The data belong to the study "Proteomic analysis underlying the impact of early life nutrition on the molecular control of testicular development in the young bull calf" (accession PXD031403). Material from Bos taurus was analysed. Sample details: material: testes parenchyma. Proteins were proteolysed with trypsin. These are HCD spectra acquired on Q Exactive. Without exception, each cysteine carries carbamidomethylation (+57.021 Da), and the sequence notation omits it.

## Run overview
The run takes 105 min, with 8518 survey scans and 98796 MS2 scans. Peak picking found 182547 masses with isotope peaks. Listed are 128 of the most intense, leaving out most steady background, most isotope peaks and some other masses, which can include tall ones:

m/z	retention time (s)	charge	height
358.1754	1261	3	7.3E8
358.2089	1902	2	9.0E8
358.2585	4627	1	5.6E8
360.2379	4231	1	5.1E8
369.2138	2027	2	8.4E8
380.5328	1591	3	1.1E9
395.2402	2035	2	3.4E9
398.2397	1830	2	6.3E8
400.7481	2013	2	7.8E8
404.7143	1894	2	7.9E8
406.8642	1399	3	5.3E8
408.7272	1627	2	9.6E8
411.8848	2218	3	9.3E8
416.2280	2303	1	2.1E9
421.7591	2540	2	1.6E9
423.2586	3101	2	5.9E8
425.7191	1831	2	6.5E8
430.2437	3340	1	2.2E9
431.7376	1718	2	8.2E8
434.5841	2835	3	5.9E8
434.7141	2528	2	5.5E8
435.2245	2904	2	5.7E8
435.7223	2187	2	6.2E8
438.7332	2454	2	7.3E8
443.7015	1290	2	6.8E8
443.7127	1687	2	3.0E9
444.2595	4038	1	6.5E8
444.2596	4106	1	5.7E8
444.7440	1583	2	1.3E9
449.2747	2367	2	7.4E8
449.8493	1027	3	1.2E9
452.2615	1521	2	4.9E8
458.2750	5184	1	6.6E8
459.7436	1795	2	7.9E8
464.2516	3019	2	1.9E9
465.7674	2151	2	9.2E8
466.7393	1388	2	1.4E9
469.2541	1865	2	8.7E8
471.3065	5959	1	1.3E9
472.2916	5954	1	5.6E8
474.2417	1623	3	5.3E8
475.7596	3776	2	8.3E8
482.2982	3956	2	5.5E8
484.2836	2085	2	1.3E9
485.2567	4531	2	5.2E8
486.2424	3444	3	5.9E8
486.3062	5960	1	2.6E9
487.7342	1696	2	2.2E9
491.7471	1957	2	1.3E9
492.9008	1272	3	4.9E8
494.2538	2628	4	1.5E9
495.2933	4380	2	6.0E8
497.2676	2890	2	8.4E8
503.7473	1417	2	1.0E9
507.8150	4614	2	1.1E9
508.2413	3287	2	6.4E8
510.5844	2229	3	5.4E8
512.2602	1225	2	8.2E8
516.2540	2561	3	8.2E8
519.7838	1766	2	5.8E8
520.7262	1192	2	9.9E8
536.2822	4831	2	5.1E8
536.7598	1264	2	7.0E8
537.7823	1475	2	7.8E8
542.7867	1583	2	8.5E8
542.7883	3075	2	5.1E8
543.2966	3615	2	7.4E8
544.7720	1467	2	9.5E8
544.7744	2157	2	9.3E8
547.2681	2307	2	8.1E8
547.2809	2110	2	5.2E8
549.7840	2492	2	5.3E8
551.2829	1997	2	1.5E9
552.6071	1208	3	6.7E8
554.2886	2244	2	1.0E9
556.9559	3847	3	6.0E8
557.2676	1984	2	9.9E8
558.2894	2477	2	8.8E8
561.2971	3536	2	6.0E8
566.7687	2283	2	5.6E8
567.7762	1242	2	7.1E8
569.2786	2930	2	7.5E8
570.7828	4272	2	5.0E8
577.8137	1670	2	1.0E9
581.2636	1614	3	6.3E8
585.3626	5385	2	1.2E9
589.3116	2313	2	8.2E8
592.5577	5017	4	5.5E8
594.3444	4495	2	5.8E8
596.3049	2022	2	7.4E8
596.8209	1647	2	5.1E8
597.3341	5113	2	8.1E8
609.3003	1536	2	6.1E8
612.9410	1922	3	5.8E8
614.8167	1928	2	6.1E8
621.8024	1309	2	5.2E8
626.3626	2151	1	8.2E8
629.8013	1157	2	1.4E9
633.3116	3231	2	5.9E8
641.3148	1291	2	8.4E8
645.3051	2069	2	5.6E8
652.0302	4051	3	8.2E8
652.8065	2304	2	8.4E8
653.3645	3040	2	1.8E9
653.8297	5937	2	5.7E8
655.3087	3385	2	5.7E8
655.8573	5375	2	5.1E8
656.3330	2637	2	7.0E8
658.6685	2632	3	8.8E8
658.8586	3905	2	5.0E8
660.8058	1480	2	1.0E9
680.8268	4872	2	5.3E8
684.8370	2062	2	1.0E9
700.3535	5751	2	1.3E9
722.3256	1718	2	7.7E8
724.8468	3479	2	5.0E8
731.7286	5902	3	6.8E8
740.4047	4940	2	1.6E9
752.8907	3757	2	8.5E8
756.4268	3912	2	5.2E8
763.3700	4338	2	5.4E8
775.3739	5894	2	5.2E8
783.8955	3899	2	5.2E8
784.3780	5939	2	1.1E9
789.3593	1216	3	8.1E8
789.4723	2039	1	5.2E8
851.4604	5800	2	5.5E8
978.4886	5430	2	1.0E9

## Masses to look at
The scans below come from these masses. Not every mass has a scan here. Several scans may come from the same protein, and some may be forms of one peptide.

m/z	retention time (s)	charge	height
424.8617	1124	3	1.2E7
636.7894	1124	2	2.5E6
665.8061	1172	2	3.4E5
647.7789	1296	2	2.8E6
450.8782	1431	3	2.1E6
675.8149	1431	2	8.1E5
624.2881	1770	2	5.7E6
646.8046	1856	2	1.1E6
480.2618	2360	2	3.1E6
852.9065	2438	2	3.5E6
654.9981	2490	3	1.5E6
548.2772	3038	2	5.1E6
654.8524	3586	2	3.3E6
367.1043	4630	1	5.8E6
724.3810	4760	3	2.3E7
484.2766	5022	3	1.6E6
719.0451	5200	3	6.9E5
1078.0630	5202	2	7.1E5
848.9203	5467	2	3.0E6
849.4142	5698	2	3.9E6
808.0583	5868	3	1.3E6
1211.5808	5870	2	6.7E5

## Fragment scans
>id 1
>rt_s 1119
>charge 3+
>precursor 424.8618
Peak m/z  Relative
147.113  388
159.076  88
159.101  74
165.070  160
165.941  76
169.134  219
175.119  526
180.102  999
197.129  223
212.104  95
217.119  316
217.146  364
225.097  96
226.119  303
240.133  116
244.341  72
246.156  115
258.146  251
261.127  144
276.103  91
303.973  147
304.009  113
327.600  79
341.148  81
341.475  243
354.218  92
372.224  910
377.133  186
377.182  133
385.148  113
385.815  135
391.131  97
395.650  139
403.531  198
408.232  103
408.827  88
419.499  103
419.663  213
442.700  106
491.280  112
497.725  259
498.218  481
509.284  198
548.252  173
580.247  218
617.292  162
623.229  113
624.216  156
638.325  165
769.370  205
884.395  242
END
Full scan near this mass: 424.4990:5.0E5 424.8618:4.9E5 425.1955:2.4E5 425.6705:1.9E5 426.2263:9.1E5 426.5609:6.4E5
Matched peaks: 147.11 -> y1 | 372.22 -> y3 | 509.28 -> y4 | 638.33 -> y5 | 769.37 -> y6 | 884.40 -> y7 | 442.70 -> y7(2+) | 580.25 -> y9(2+) | 261.13 -> b2 | 258.15 -> y2-NH3 | 497.73 -> y8-H2O(2+) | 498.22 -> y8-NH3(2+) | 548.25 -> y9-CH4SO(2+) | 197.13 -> b2-CH4SO | 403.53 -> precursor-CH4SO(3+) | 391.13 -> M(+15.99)QD internal
Assignment: LM(+15.99)QDMEHPQK [almost certain, 99%]
From: Zyxin (ZYX, F6PUM3)

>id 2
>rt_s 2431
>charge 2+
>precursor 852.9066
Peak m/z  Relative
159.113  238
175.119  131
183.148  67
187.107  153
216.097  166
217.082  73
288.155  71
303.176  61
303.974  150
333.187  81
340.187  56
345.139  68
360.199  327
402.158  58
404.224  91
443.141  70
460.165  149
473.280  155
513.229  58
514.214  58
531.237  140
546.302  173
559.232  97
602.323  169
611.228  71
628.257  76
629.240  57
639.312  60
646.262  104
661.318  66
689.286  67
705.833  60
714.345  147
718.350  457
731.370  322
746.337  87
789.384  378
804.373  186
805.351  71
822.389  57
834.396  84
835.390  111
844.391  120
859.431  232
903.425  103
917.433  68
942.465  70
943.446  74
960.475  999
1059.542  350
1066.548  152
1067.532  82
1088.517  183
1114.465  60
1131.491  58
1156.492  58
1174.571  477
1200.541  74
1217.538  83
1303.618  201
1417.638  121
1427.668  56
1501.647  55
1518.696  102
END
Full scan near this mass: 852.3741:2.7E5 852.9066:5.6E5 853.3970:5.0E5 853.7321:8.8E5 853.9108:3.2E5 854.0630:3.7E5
Matched peaks: 175.12 -> y1 | 303.18 -> y3 | 360.20 -> y4 | 473.28 -> y5 | 602.32 -> y6 | 731.37 -> y7 | 859.43 -> y8 | 960.48 -> y9 | 1059.54 -> y10 | 1174.57 -> y11 | 1303.62 -> y12 | 1417.64 -> y13 | 1518.70 -> y14 | 187.11 -> b2 | 288.16 -> b3 | 531.24 -> b5 | 646.26 -> b6 | 714.35 -> y7-NH3 | 942.47 -> y9-H2O | 943.45 -> y9-NH3 | 1501.65 -> y14-NH3 | 513.23 -> b5-H2O | 514.21 -> b5-NH3 | 628.26 -> b6-H2O | 629.24 -> b6-NH3 | 159.11 -> a2 | 844.39 -> precursor-NH3(2+) | 216.10 -> TN internal | 345.14 -> TNE internal | 460.17 -> TNED internal
Assignment: SVTNEDVTQEELGGAR [almost certain, 99%]
From: Propionyl-CoA carboxylase beta chain, mitochondrial (PCCB, Q2TBR0)
Probable second peptide in the scan: SEGQLNGETNTPIEGNQAGDAAASAR, 3+, precursor 853.40. Ions: 217.08 -> b2 | 333.19 -> y3 | 404.22 -> y4 | 546.30 -> y6 | 718.35 -> y8 | 789.38 -> y9 | 1131.49 -> b11

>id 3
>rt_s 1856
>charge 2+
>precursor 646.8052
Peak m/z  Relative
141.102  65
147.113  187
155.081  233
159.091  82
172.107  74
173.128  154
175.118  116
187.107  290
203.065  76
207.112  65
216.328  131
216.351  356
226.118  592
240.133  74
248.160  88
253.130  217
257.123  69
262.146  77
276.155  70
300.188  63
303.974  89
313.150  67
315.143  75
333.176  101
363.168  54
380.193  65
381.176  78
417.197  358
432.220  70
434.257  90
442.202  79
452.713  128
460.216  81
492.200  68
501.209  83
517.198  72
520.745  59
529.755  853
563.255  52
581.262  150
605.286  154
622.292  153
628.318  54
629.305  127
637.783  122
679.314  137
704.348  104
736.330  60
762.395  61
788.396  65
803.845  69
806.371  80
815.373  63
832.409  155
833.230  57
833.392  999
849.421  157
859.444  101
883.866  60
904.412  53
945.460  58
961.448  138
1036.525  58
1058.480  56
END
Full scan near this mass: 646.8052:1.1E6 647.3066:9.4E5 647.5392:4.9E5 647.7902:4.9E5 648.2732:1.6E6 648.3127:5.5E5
Matched peaks: 253.13 -> y2 | 622.29 -> y6 | 679.31 -> y7 | 736.33 -> y8 | 833.39 -> y9 | 417.20 -> y9(2+) | 904.41 -> y10 | 452.71 -> y10(2+) | 961.45 -> y11 | 1058.48 -> y12 | 529.76 -> y12(2+) | 460.22 -> b5 | 815.37 -> y9-H2O | 520.75 -> y12-H2O(2+) | 442.20 -> b5-H2O | 207.11 -> a2 | 432.22 -> a5 | 226.12 -> PGA internal | 313.15 -> SQP internal | 380.19 -> PGAPG internal
Assignment: FSPGAPGGPGSQPH [almost certain, 99%]
From: Zyxin (ZYX, F6PUM3)

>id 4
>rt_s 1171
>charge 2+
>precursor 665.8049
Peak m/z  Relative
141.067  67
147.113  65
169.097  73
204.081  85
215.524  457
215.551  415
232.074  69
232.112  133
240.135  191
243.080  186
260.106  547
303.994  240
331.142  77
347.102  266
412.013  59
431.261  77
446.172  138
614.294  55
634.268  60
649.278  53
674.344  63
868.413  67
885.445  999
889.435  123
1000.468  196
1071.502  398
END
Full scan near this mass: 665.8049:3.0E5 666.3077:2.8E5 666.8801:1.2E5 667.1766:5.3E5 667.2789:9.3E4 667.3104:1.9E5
Matched peaks: 147.11 -> y1 | 431.26 -> y4 | 674.34 -> y6 | 885.45 -> y8 | 1000.47 -> y9 | 1071.50 -> y10 | 260.11 -> b2 | 331.14 -> b3 | 446.17 -> b4 | 868.41 -> y8-NH3 | 232.11 -> a2 | 204.08 -> CA-CO internal | 232.07 -> CA internal | 347.10 -> CAD internal
Assignment: VCADPNNEGVQK [almost certain, 99%]
From: Chemokine interleukin-8-like domain-containing protein (LOC508666, A0A3Q1LTV3)

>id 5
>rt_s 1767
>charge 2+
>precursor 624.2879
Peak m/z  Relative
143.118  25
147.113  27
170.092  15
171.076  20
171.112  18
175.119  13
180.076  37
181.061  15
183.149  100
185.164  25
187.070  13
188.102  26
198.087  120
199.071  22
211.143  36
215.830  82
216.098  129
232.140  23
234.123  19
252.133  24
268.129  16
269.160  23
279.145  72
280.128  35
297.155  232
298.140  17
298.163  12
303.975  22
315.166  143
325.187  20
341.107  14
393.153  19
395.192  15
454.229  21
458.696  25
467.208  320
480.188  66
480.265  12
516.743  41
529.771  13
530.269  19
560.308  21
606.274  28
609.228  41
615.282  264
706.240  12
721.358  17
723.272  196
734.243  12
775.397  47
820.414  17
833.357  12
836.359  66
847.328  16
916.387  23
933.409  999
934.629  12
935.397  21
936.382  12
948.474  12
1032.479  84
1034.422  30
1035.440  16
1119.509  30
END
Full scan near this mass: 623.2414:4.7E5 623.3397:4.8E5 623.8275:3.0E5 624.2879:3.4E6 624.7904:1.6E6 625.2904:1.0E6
Matched peaks: -
Assignment: none found

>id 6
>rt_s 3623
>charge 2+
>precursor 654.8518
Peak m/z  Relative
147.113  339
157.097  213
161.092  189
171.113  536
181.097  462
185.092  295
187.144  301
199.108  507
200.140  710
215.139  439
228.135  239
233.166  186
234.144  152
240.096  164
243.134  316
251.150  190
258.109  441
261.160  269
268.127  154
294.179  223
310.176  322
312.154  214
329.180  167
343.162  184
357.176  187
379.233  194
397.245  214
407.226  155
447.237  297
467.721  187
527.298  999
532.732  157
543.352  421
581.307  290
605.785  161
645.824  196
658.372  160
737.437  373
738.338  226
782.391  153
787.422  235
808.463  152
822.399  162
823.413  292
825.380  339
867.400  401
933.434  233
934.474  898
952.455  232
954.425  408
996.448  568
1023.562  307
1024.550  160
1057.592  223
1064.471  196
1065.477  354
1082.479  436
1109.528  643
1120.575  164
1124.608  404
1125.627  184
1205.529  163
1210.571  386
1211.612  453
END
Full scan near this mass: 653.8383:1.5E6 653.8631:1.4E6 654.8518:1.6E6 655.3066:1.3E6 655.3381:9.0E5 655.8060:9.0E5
Matched peaks: 147.11 -> y1 | 527.30 -> y4 | 737.44 -> y6 | 1023.56 -> y10 | 1124.61 -> y11 | 185.09 -> b2 | 343.16 -> b4 | 268.13 -> b3-H2O | 157.10 -> a2
Assignment: PSTGGTAPLPPWK [almost certain, 99%]
From: Zyxin (ZYX, F6PUM3)

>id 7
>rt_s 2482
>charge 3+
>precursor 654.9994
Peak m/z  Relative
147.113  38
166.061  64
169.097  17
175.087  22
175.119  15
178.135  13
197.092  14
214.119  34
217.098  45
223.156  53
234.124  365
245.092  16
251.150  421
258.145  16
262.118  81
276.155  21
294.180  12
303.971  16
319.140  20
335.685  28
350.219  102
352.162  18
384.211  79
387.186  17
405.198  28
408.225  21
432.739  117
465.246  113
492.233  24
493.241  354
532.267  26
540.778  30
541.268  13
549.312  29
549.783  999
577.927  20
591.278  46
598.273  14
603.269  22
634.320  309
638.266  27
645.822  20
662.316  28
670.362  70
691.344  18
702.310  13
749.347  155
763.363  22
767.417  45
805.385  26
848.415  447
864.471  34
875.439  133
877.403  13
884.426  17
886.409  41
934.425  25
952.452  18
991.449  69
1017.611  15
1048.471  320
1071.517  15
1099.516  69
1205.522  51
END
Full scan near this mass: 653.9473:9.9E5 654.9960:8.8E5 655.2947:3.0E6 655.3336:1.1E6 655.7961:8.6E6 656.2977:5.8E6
Matched peaks: 175.12 -> y1 | 670.36 -> y7 | 335.69 -> y7(2+) | 767.42 -> y8 | 384.21 -> y8(2+) | 864.47 -> y9 | 432.74 -> y9(2+) | 540.78 -> y11(2+) | 875.44 -> y17(2+) | 214.12 -> b2 | 1099.52 -> b10 | 532.27 -> y11-NH3(2+) | 197.09 -> b2-NH3 | 1071.52 -> a10
Assignment: VNPFRPGDSEPPPAAGAQR [highly likely, 90%]
From: Zyxin (ZYX, F6PUM3)
Probable second peptide in the scan: NFGGGNTAWEEK, 2+, precursor 655.29. Ions: 147.11 -> y1 | 262.12 -> b2 | 276.16 -> y2 | 319.14 -> b3 | 405.20 -> y3 | 591.28 -> y4 | 662.32 -> y5 | 763.36 -> y6 | 877.40 -> y7 | 934.43 -> y8 | 991.45 -> y9 | 1048.47 -> y10

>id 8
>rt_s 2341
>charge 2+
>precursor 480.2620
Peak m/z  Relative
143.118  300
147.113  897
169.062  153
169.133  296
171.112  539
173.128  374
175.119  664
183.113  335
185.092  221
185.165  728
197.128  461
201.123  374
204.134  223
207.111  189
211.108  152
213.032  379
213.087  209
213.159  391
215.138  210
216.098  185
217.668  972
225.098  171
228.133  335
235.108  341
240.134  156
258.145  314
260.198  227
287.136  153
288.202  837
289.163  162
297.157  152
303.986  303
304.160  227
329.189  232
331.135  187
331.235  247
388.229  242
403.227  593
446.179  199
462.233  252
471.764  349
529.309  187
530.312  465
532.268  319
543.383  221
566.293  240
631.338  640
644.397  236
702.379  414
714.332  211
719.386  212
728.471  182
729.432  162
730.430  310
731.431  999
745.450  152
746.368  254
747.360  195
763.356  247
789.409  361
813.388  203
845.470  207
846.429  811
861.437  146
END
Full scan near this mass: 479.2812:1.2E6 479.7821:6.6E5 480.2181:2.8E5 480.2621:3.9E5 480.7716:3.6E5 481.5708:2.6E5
Matched peaks: 175.12 -> y1 | 288.20 -> y2 | 403.23 -> y3 | 532.27 -> y4 | 631.34 -> y5 | 702.38 -> y6 | 789.41 -> y7 | 846.43 -> y8 | 171.11 -> b2 | 258.15 -> b3 | 240.13 -> b3-H2O | 143.12 -> a2 | 216.10 -> GSA internal
Assignment: LGSAVEDLR [almost certain, 99%]
From: Chemokine interleukin-8-like domain-containing protein (LOC508666, A0A3Q1LTV3)

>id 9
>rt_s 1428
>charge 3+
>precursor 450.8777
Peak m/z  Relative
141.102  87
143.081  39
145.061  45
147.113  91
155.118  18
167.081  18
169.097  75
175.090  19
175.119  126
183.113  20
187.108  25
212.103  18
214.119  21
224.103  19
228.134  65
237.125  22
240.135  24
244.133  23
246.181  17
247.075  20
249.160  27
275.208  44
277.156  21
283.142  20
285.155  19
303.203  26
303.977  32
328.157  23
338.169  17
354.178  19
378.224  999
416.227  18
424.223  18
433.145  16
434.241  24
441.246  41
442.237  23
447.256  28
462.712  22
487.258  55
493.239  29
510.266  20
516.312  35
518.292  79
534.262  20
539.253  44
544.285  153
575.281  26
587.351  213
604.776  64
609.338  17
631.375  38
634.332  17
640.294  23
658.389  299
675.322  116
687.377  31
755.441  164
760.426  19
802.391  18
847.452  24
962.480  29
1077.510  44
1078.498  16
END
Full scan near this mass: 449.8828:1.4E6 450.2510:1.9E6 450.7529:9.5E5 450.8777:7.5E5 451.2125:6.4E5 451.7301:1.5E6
Matched peaks: 147.11 -> y1 | 275.21 -> y2 | 447.26 -> y4 | 518.29 -> y5 | 631.38 -> y6 | 760.43 -> y7 | 847.45 -> y8 | 962.48 -> y9 | 1077.51 -> y10 | 539.25 -> y10(2+) | 604.78 -> y11(2+) | 640.29 -> y12(2+) | 143.08 -> b2 | 187.11 -> y3-NH3(2+)
Assignment: AAMDDSEIAGDKK [almost certain, 99%]
From: MICOS complex subunit MIC60 (IMMT, F1MXX0)
Probable second peptide in the scan: GSPAANVGVK, 2+, precursor 450.25. Ions: 145.06 -> b2 | 246.18 -> y2 | 303.20 -> y3 | 516.31 -> y5 | 587.35 -> y6 | 658.39 -> y7 | 755.44 -> y8

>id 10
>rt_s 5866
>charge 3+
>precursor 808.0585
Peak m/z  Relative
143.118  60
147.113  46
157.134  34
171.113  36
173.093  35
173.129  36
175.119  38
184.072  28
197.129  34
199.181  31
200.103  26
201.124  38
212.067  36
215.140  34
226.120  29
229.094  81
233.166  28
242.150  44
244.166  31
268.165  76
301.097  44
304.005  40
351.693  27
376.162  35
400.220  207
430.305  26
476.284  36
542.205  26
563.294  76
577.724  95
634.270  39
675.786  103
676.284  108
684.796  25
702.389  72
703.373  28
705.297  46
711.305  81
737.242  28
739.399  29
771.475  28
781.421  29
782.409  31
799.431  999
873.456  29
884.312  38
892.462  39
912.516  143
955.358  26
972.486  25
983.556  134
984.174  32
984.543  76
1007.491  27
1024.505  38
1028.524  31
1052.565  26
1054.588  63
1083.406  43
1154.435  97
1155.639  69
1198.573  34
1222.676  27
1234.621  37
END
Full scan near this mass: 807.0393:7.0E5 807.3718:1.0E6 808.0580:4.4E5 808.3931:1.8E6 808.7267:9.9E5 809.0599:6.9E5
Matched peaks: 175.12 -> y1 | 476.28 -> y4 | 351.69 -> y6(2+) | 799.43 -> y7 | 400.22 -> y7(2+) | 912.52 -> y8 | 983.56 -> y9 | 1054.59 -> y10 | 1155.64 -> y11 | 737.24 -> b7 | 884.31 -> b8 | 1083.41 -> b10 | 1154.44 -> b11 | 781.42 -> y7-H2O | 782.41 -> y7-NH3 | 301.10 -> b3-H2O | 173.09 -> TA internal | 173.13 -> SL-CO internal | 197.13 -> LT-H2O internal | 200.10 -> AQ internal | 201.12 -> SL internal | 215.14 -> LT internal
Assignment: ASCSDSEFAQALTAALPPESLTR [almost certain, 99%]
From: MICOS complex subunit MIC60 (IMMT, F1MXX0)

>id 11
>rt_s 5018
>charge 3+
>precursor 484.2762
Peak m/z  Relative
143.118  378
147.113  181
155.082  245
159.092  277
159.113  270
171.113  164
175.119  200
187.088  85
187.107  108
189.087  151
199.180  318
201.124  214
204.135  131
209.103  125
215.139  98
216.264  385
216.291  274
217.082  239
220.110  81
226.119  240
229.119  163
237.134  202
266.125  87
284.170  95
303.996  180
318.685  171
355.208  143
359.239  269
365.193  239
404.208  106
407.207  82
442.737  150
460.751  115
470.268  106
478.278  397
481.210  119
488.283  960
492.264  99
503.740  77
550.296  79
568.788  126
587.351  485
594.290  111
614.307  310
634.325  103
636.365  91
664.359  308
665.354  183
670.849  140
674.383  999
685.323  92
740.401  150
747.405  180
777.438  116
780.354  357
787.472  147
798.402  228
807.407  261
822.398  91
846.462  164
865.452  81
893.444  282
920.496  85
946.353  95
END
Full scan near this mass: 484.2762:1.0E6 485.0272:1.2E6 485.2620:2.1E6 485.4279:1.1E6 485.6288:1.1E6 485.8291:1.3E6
Matched peaks: 175.12 -> y1 | 359.24 -> y3 | 488.28 -> y4 | 587.35 -> y5 | 674.38 -> y6 | 787.47 -> y7 | 237.13 -> b2 | 365.19 -> b3 | 478.28 -> b4 | 664.36 -> b5 | 777.44 -> b6 | 470.27 -> y4-H2O | 846.46 -> b7-H2O | 636.37 -> a5 | 159.09 -> imm W
Assignment: VHQLWLSVEALR [almost certain, 99%]
From: MICOS complex subunit MIC60 (IMMT, F1MXX0)

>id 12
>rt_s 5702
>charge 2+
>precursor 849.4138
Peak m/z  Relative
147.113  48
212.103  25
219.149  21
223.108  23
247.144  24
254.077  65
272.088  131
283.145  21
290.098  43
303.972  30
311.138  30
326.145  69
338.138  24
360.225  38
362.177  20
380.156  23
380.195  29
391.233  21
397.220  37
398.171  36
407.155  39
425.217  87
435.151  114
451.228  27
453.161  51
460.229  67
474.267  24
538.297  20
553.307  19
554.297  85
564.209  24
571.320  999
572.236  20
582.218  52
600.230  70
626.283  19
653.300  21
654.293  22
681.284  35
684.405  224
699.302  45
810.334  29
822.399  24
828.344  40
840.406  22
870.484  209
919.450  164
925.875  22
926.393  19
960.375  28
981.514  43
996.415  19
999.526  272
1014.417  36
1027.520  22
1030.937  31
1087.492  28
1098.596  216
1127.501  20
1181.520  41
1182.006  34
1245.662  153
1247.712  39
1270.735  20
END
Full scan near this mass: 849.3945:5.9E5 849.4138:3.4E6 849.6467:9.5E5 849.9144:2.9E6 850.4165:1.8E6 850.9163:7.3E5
Matched peaks: 147.11 -> y1 | 360.23 -> y3 | 474.27 -> y4 | 571.32 -> y5 | 684.41 -> y6 | 870.48 -> y7 | 999.53 -> y8 | 1098.60 -> y9 | 1245.66 -> y10 | 290.10 -> b3 | 453.16 -> b4 | 600.23 -> b5 | 699.30 -> b6 | 828.34 -> b7 | 1014.42 -> b8 | 1127.50 -> b9 | 554.30 -> y5-NH3 | 981.51 -> y8-H2O | 272.09 -> b3-H2O | 435.15 -> b4-H2O | 582.22 -> b5-H2O | 681.28 -> b6-H2O | 810.33 -> b7-H2O | 996.42 -> b8-H2O | 572.24 -> a5 | 840.41 -> precursor-H2O(2+) | 212.10 -> PN internal | 219.15 -> FV-CO internal | 247.14 -> FV internal | 283.15 -> YF-CO internal | 311.14 -> YF internal | 326.15 -> PNN internal | 338.14 -> SSY internal | 398.17 -> SYF internal | 425.22 -> PNNV internal
Assignment: N(+0.98)SSYFVEWIPNNVK [almost certain, 99%]
From: Tubulin beta-5 chain (TUBB5, Q2KJD0) (or a close relative)

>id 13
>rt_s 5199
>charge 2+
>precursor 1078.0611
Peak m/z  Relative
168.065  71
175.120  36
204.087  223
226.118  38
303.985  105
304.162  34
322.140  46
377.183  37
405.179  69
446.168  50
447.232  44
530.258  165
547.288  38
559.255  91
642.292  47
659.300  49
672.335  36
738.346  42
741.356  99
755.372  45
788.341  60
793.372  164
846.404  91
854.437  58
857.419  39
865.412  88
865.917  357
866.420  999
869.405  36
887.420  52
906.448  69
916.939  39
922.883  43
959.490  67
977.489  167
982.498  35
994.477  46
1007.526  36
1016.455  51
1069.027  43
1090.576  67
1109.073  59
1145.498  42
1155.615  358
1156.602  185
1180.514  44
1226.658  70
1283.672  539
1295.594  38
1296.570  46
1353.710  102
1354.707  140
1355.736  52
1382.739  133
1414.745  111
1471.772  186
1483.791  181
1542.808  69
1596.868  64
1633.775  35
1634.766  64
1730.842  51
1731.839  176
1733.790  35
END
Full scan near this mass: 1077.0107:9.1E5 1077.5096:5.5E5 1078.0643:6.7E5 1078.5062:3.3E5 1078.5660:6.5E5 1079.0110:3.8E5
Matched peaks: 175.12 -> y1 | 447.23 -> y5 | 846.40 -> y9 | 959.49 -> y10 | 1155.62 -> y12 | 1226.66 -> y13 | 1283.67 -> y14 | 1382.74 -> y15 | 1483.79 -> y16 | 1596.87 -> y17 | 559.26 -> b5 | 672.34 -> b6 | 755.37 -> b7-H2O | 854.44 -> b8-H2O | 982.50 -> b10-H2O | 226.12 -> GAP internal | 446.17 -> MDQA internal
Assignment: IMDQALTVGAPVIGLNDSGGAR [highly likely, 90%]
From: Propionyl-CoA carboxylase beta chain, mitochondrial (PCCB, Q2TBR0)

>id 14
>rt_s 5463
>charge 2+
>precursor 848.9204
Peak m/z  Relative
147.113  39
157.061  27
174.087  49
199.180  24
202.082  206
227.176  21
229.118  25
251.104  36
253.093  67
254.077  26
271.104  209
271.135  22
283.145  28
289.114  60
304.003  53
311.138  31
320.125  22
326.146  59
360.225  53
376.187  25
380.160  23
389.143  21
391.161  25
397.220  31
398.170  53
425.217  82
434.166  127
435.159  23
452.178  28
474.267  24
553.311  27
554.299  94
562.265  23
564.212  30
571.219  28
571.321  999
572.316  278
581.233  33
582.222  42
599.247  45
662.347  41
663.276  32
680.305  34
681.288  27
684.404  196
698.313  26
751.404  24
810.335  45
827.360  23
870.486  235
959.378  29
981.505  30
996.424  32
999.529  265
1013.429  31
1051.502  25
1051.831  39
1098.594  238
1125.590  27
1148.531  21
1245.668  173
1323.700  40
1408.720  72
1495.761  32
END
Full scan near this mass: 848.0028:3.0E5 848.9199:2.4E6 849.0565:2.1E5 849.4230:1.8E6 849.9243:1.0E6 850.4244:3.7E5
Relative to scan 12, the neutral mass is about 0.99 Da lighter. Shared peaks include scan 12's y3, y4, y5, y6, y7, y8, y9 and y10. Moved by the same mass: that scan's b3 to 289.11, b4 to 452.18, b5 to 599.25, b6 to 698.31, b7 to 827.36.
Matched peaks: 147.11 -> y1 | 360.23 -> y3 | 474.27 -> y4 | 571.32 -> y5 | 684.40 -> y6 | 870.49 -> y7 | 999.53 -> y8 | 1098.59 -> y9 | 1245.67 -> y10 | 1408.72 -> y11 | 1495.76 -> y12 | 202.08 -> b2 | 289.11 -> b3 | 452.18 -> b4 | 599.25 -> b5 | 698.31 -> b6 | 827.36 -> b7 | 1013.43 -> b8 | 554.30 -> y5-NH3 | 271.10 -> b3-H2O | 434.17 -> b4-H2O | 581.23 -> b5-H2O | 582.22 -> b5-NH3 | 680.31 -> b6-H2O | 681.29 -> b6-NH3 | 810.34 -> b7-NH3 | 174.09 -> a2 | 229.12 -> VE internal | 251.10 -> SY internal | 283.15 -> YF-CO internal | 311.14 -> YF internal | 326.15 -> PNN internal | 376.19 -> FVE internal | 380.16 -> SYF-H2O internal | 398.17 -> SYF internal | 425.22 -> PNNV internal | 562.27 -> FVEW internal
Assignment: NSSYFVEWIPNNVK [almost certain, 99%]
From: Tubulin beta-5 chain (TUBB5, Q2KJD0) (or a close relative)

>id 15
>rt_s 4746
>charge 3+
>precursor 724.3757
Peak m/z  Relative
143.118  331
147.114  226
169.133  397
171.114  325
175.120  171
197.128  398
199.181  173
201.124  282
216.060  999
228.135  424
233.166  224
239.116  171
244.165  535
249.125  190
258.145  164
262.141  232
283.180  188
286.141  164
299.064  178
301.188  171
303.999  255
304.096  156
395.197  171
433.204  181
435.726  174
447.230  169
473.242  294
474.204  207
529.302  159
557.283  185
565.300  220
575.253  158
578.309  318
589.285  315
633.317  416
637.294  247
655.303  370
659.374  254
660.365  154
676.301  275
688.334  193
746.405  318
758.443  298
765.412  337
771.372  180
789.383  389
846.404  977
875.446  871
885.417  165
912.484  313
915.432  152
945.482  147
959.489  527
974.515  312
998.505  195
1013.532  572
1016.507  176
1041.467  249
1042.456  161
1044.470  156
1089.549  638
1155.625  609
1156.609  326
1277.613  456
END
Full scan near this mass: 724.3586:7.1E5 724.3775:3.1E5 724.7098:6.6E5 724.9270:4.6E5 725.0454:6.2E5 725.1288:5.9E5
Compared with scan 13, this peptide measures about 16.00 Da heavier. Recurring here: that scan's y1, y5, y9, y10 and y12. Moved by the same mass: that scan's b5 to 575.25, b6 to 688.33.
Matched peaks: 175.12 -> y1 | 447.23 -> y5 | 676.30 -> y7 | 395.20 -> y8(2+) | 846.40 -> y9 | 959.49 -> y10 | 1155.63 -> y12 | 578.31 -> y12(2+) | 575.25 -> b5 | 688.33 -> b6 | 789.38 -> b7 | 945.48 -> b9 | 1016.51 -> b10 | 197.13 -> b2-CH4SO | 771.37 -> b7-H2O | 998.51 -> b10-H2O | 258.15 -> TVG internal
Assignment: IM(+15.99)DQALTVGAPVIGLNDSGGAR [almost certain, 99%]
From: Propionyl-CoA carboxylase beta chain, mitochondrial (PCCB, Q2TBR0)
Probable second peptide in the scan: VAGMDVELTVEER, 2+, precursor 724.36. Ions: 171.11 -> b2 | 228.14 -> b3 | 433.20 -> y3 | 474.20 -> b5 | 633.32 -> y5 | 746.41 -> y6 | 875.45 -> y7 | 974.52 -> y8 | 1089.55 -> y9 | 1277.61 -> y11

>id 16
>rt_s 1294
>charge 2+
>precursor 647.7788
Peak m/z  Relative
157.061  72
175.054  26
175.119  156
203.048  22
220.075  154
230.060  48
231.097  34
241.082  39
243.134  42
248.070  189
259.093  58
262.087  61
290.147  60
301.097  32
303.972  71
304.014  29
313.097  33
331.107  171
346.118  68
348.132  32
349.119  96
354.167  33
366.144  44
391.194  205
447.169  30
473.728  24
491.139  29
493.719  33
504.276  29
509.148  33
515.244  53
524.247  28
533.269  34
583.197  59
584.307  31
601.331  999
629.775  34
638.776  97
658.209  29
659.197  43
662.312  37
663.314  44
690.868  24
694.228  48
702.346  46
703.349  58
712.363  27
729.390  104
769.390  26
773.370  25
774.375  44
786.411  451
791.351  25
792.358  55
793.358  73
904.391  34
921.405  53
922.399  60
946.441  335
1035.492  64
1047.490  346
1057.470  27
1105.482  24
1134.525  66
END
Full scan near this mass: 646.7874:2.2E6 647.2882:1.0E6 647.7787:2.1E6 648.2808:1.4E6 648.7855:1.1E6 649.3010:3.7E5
Matched peaks: 175.12 -> y1 | 290.15 -> y2 | 391.19 -> y3 | 504.28 -> y4 | 601.33 -> y5 | 729.39 -> y6 | 786.41 -> y7 | 946.44 -> y8 | 473.73 -> y8(2+) | 1047.49 -> y9 | 524.25 -> y9(2+) | 1134.53 -> y10 | 248.07 -> b2 | 349.12 -> b3 | 509.15 -> b4 | 694.23 -> b6 | 584.31 -> y5-NH3 | 712.36 -> y6-NH3 | 769.39 -> y7-NH3 | 515.24 -> y9-H2O(2+) | 230.06 -> b2-H2O | 331.11 -> b3-H2O | 491.14 -> b4-H2O | 220.08 -> a2 | 638.78 -> precursor-H2O(2+) | 262.09 -> TC internal | 346.12 -> CGQ internal | 447.17 -> TCGQ internal
Assignment: CSTCGQPITDR [almost certain, 99%]
From: Zyxin (ZYX, F6PUM3)

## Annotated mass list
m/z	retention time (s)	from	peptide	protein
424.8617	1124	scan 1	LM(+15.99)QDMEHPQK	ZYX
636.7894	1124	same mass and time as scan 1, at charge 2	LM(+15.99)QDMEHPQK	ZYX
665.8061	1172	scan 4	VCADPNNEGVQK	Chemokine interleukin-8-like domain-containing protein (A0A3Q1LTV3)
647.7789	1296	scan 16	CSTCGQPITDR	ZYX
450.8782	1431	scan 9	AAMDDSEIAGDKK	IMMT
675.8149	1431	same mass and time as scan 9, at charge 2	AAMDDSEIAGDKK	IMMT
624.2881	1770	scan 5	unlabelled	-
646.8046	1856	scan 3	FSPGAPGGPGSQPH	ZYX
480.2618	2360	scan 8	LGSAVEDLR	Chemokine interleukin-8-like domain-containing protein (A0A3Q1LTV3)
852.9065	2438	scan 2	SVTNEDVTQEELGGAR	PCCB
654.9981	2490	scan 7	VNPFRPGDSEPPPAAGAQR	ZYX
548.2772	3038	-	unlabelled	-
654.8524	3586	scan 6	PSTGGTAPLPPWK	ZYX
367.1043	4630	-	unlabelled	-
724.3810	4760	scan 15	IM(+15.99)DQALTVGAPVIGLNDSGGAR	PCCB
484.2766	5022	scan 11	VHQLWLSVEALR	IMMT
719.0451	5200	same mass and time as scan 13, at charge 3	IMDQALTVGAPVIGLNDSGGAR	PCCB
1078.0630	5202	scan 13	IMDQALTVGAPVIGLNDSGGAR	PCCB
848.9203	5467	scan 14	NSSYFVEWIPNNVK	TUBB5 (or a close relative)
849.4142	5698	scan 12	N(+0.98)SSYFVEWIPNNVK	TUBB5 (or a close relative)
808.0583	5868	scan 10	ASCSDSEFAQALTAALPPESLTR	IMMT
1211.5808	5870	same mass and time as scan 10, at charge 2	ASCSDSEFAQALTAALPPESLTR	IMMT

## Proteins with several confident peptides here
- Scans 1, 3, 6, 7 and 16: 5 peptides of Zyxin (ZYX, F6PUM3). These scans cover residues 87-105, 240-252, 321-334, 408-417 and 486-496 of its 612 residues.
- Scans 2, 13 and 15: 2 peptides of Propionyl-CoA carboxylase beta chain, mitochondrial (PCCB, Q2TBR0). These scans cover residues 144-165 and 233-248 of its 539 residues.
- Scans 4 and 8: 2 peptides of Chemokine interleukin-8-like domain-containing protein (LOC508666, A0A3Q1LTV3). These scans cover residues 91-102 and 109-117 of its 146 residues.
- Scans 9, 10 and 11: 3 peptides of MICOS complex subunit MIC60 (IMMT, F1MXX0). These scans cover residues 247-259, 550-561 and 585-607 of its 749 residues.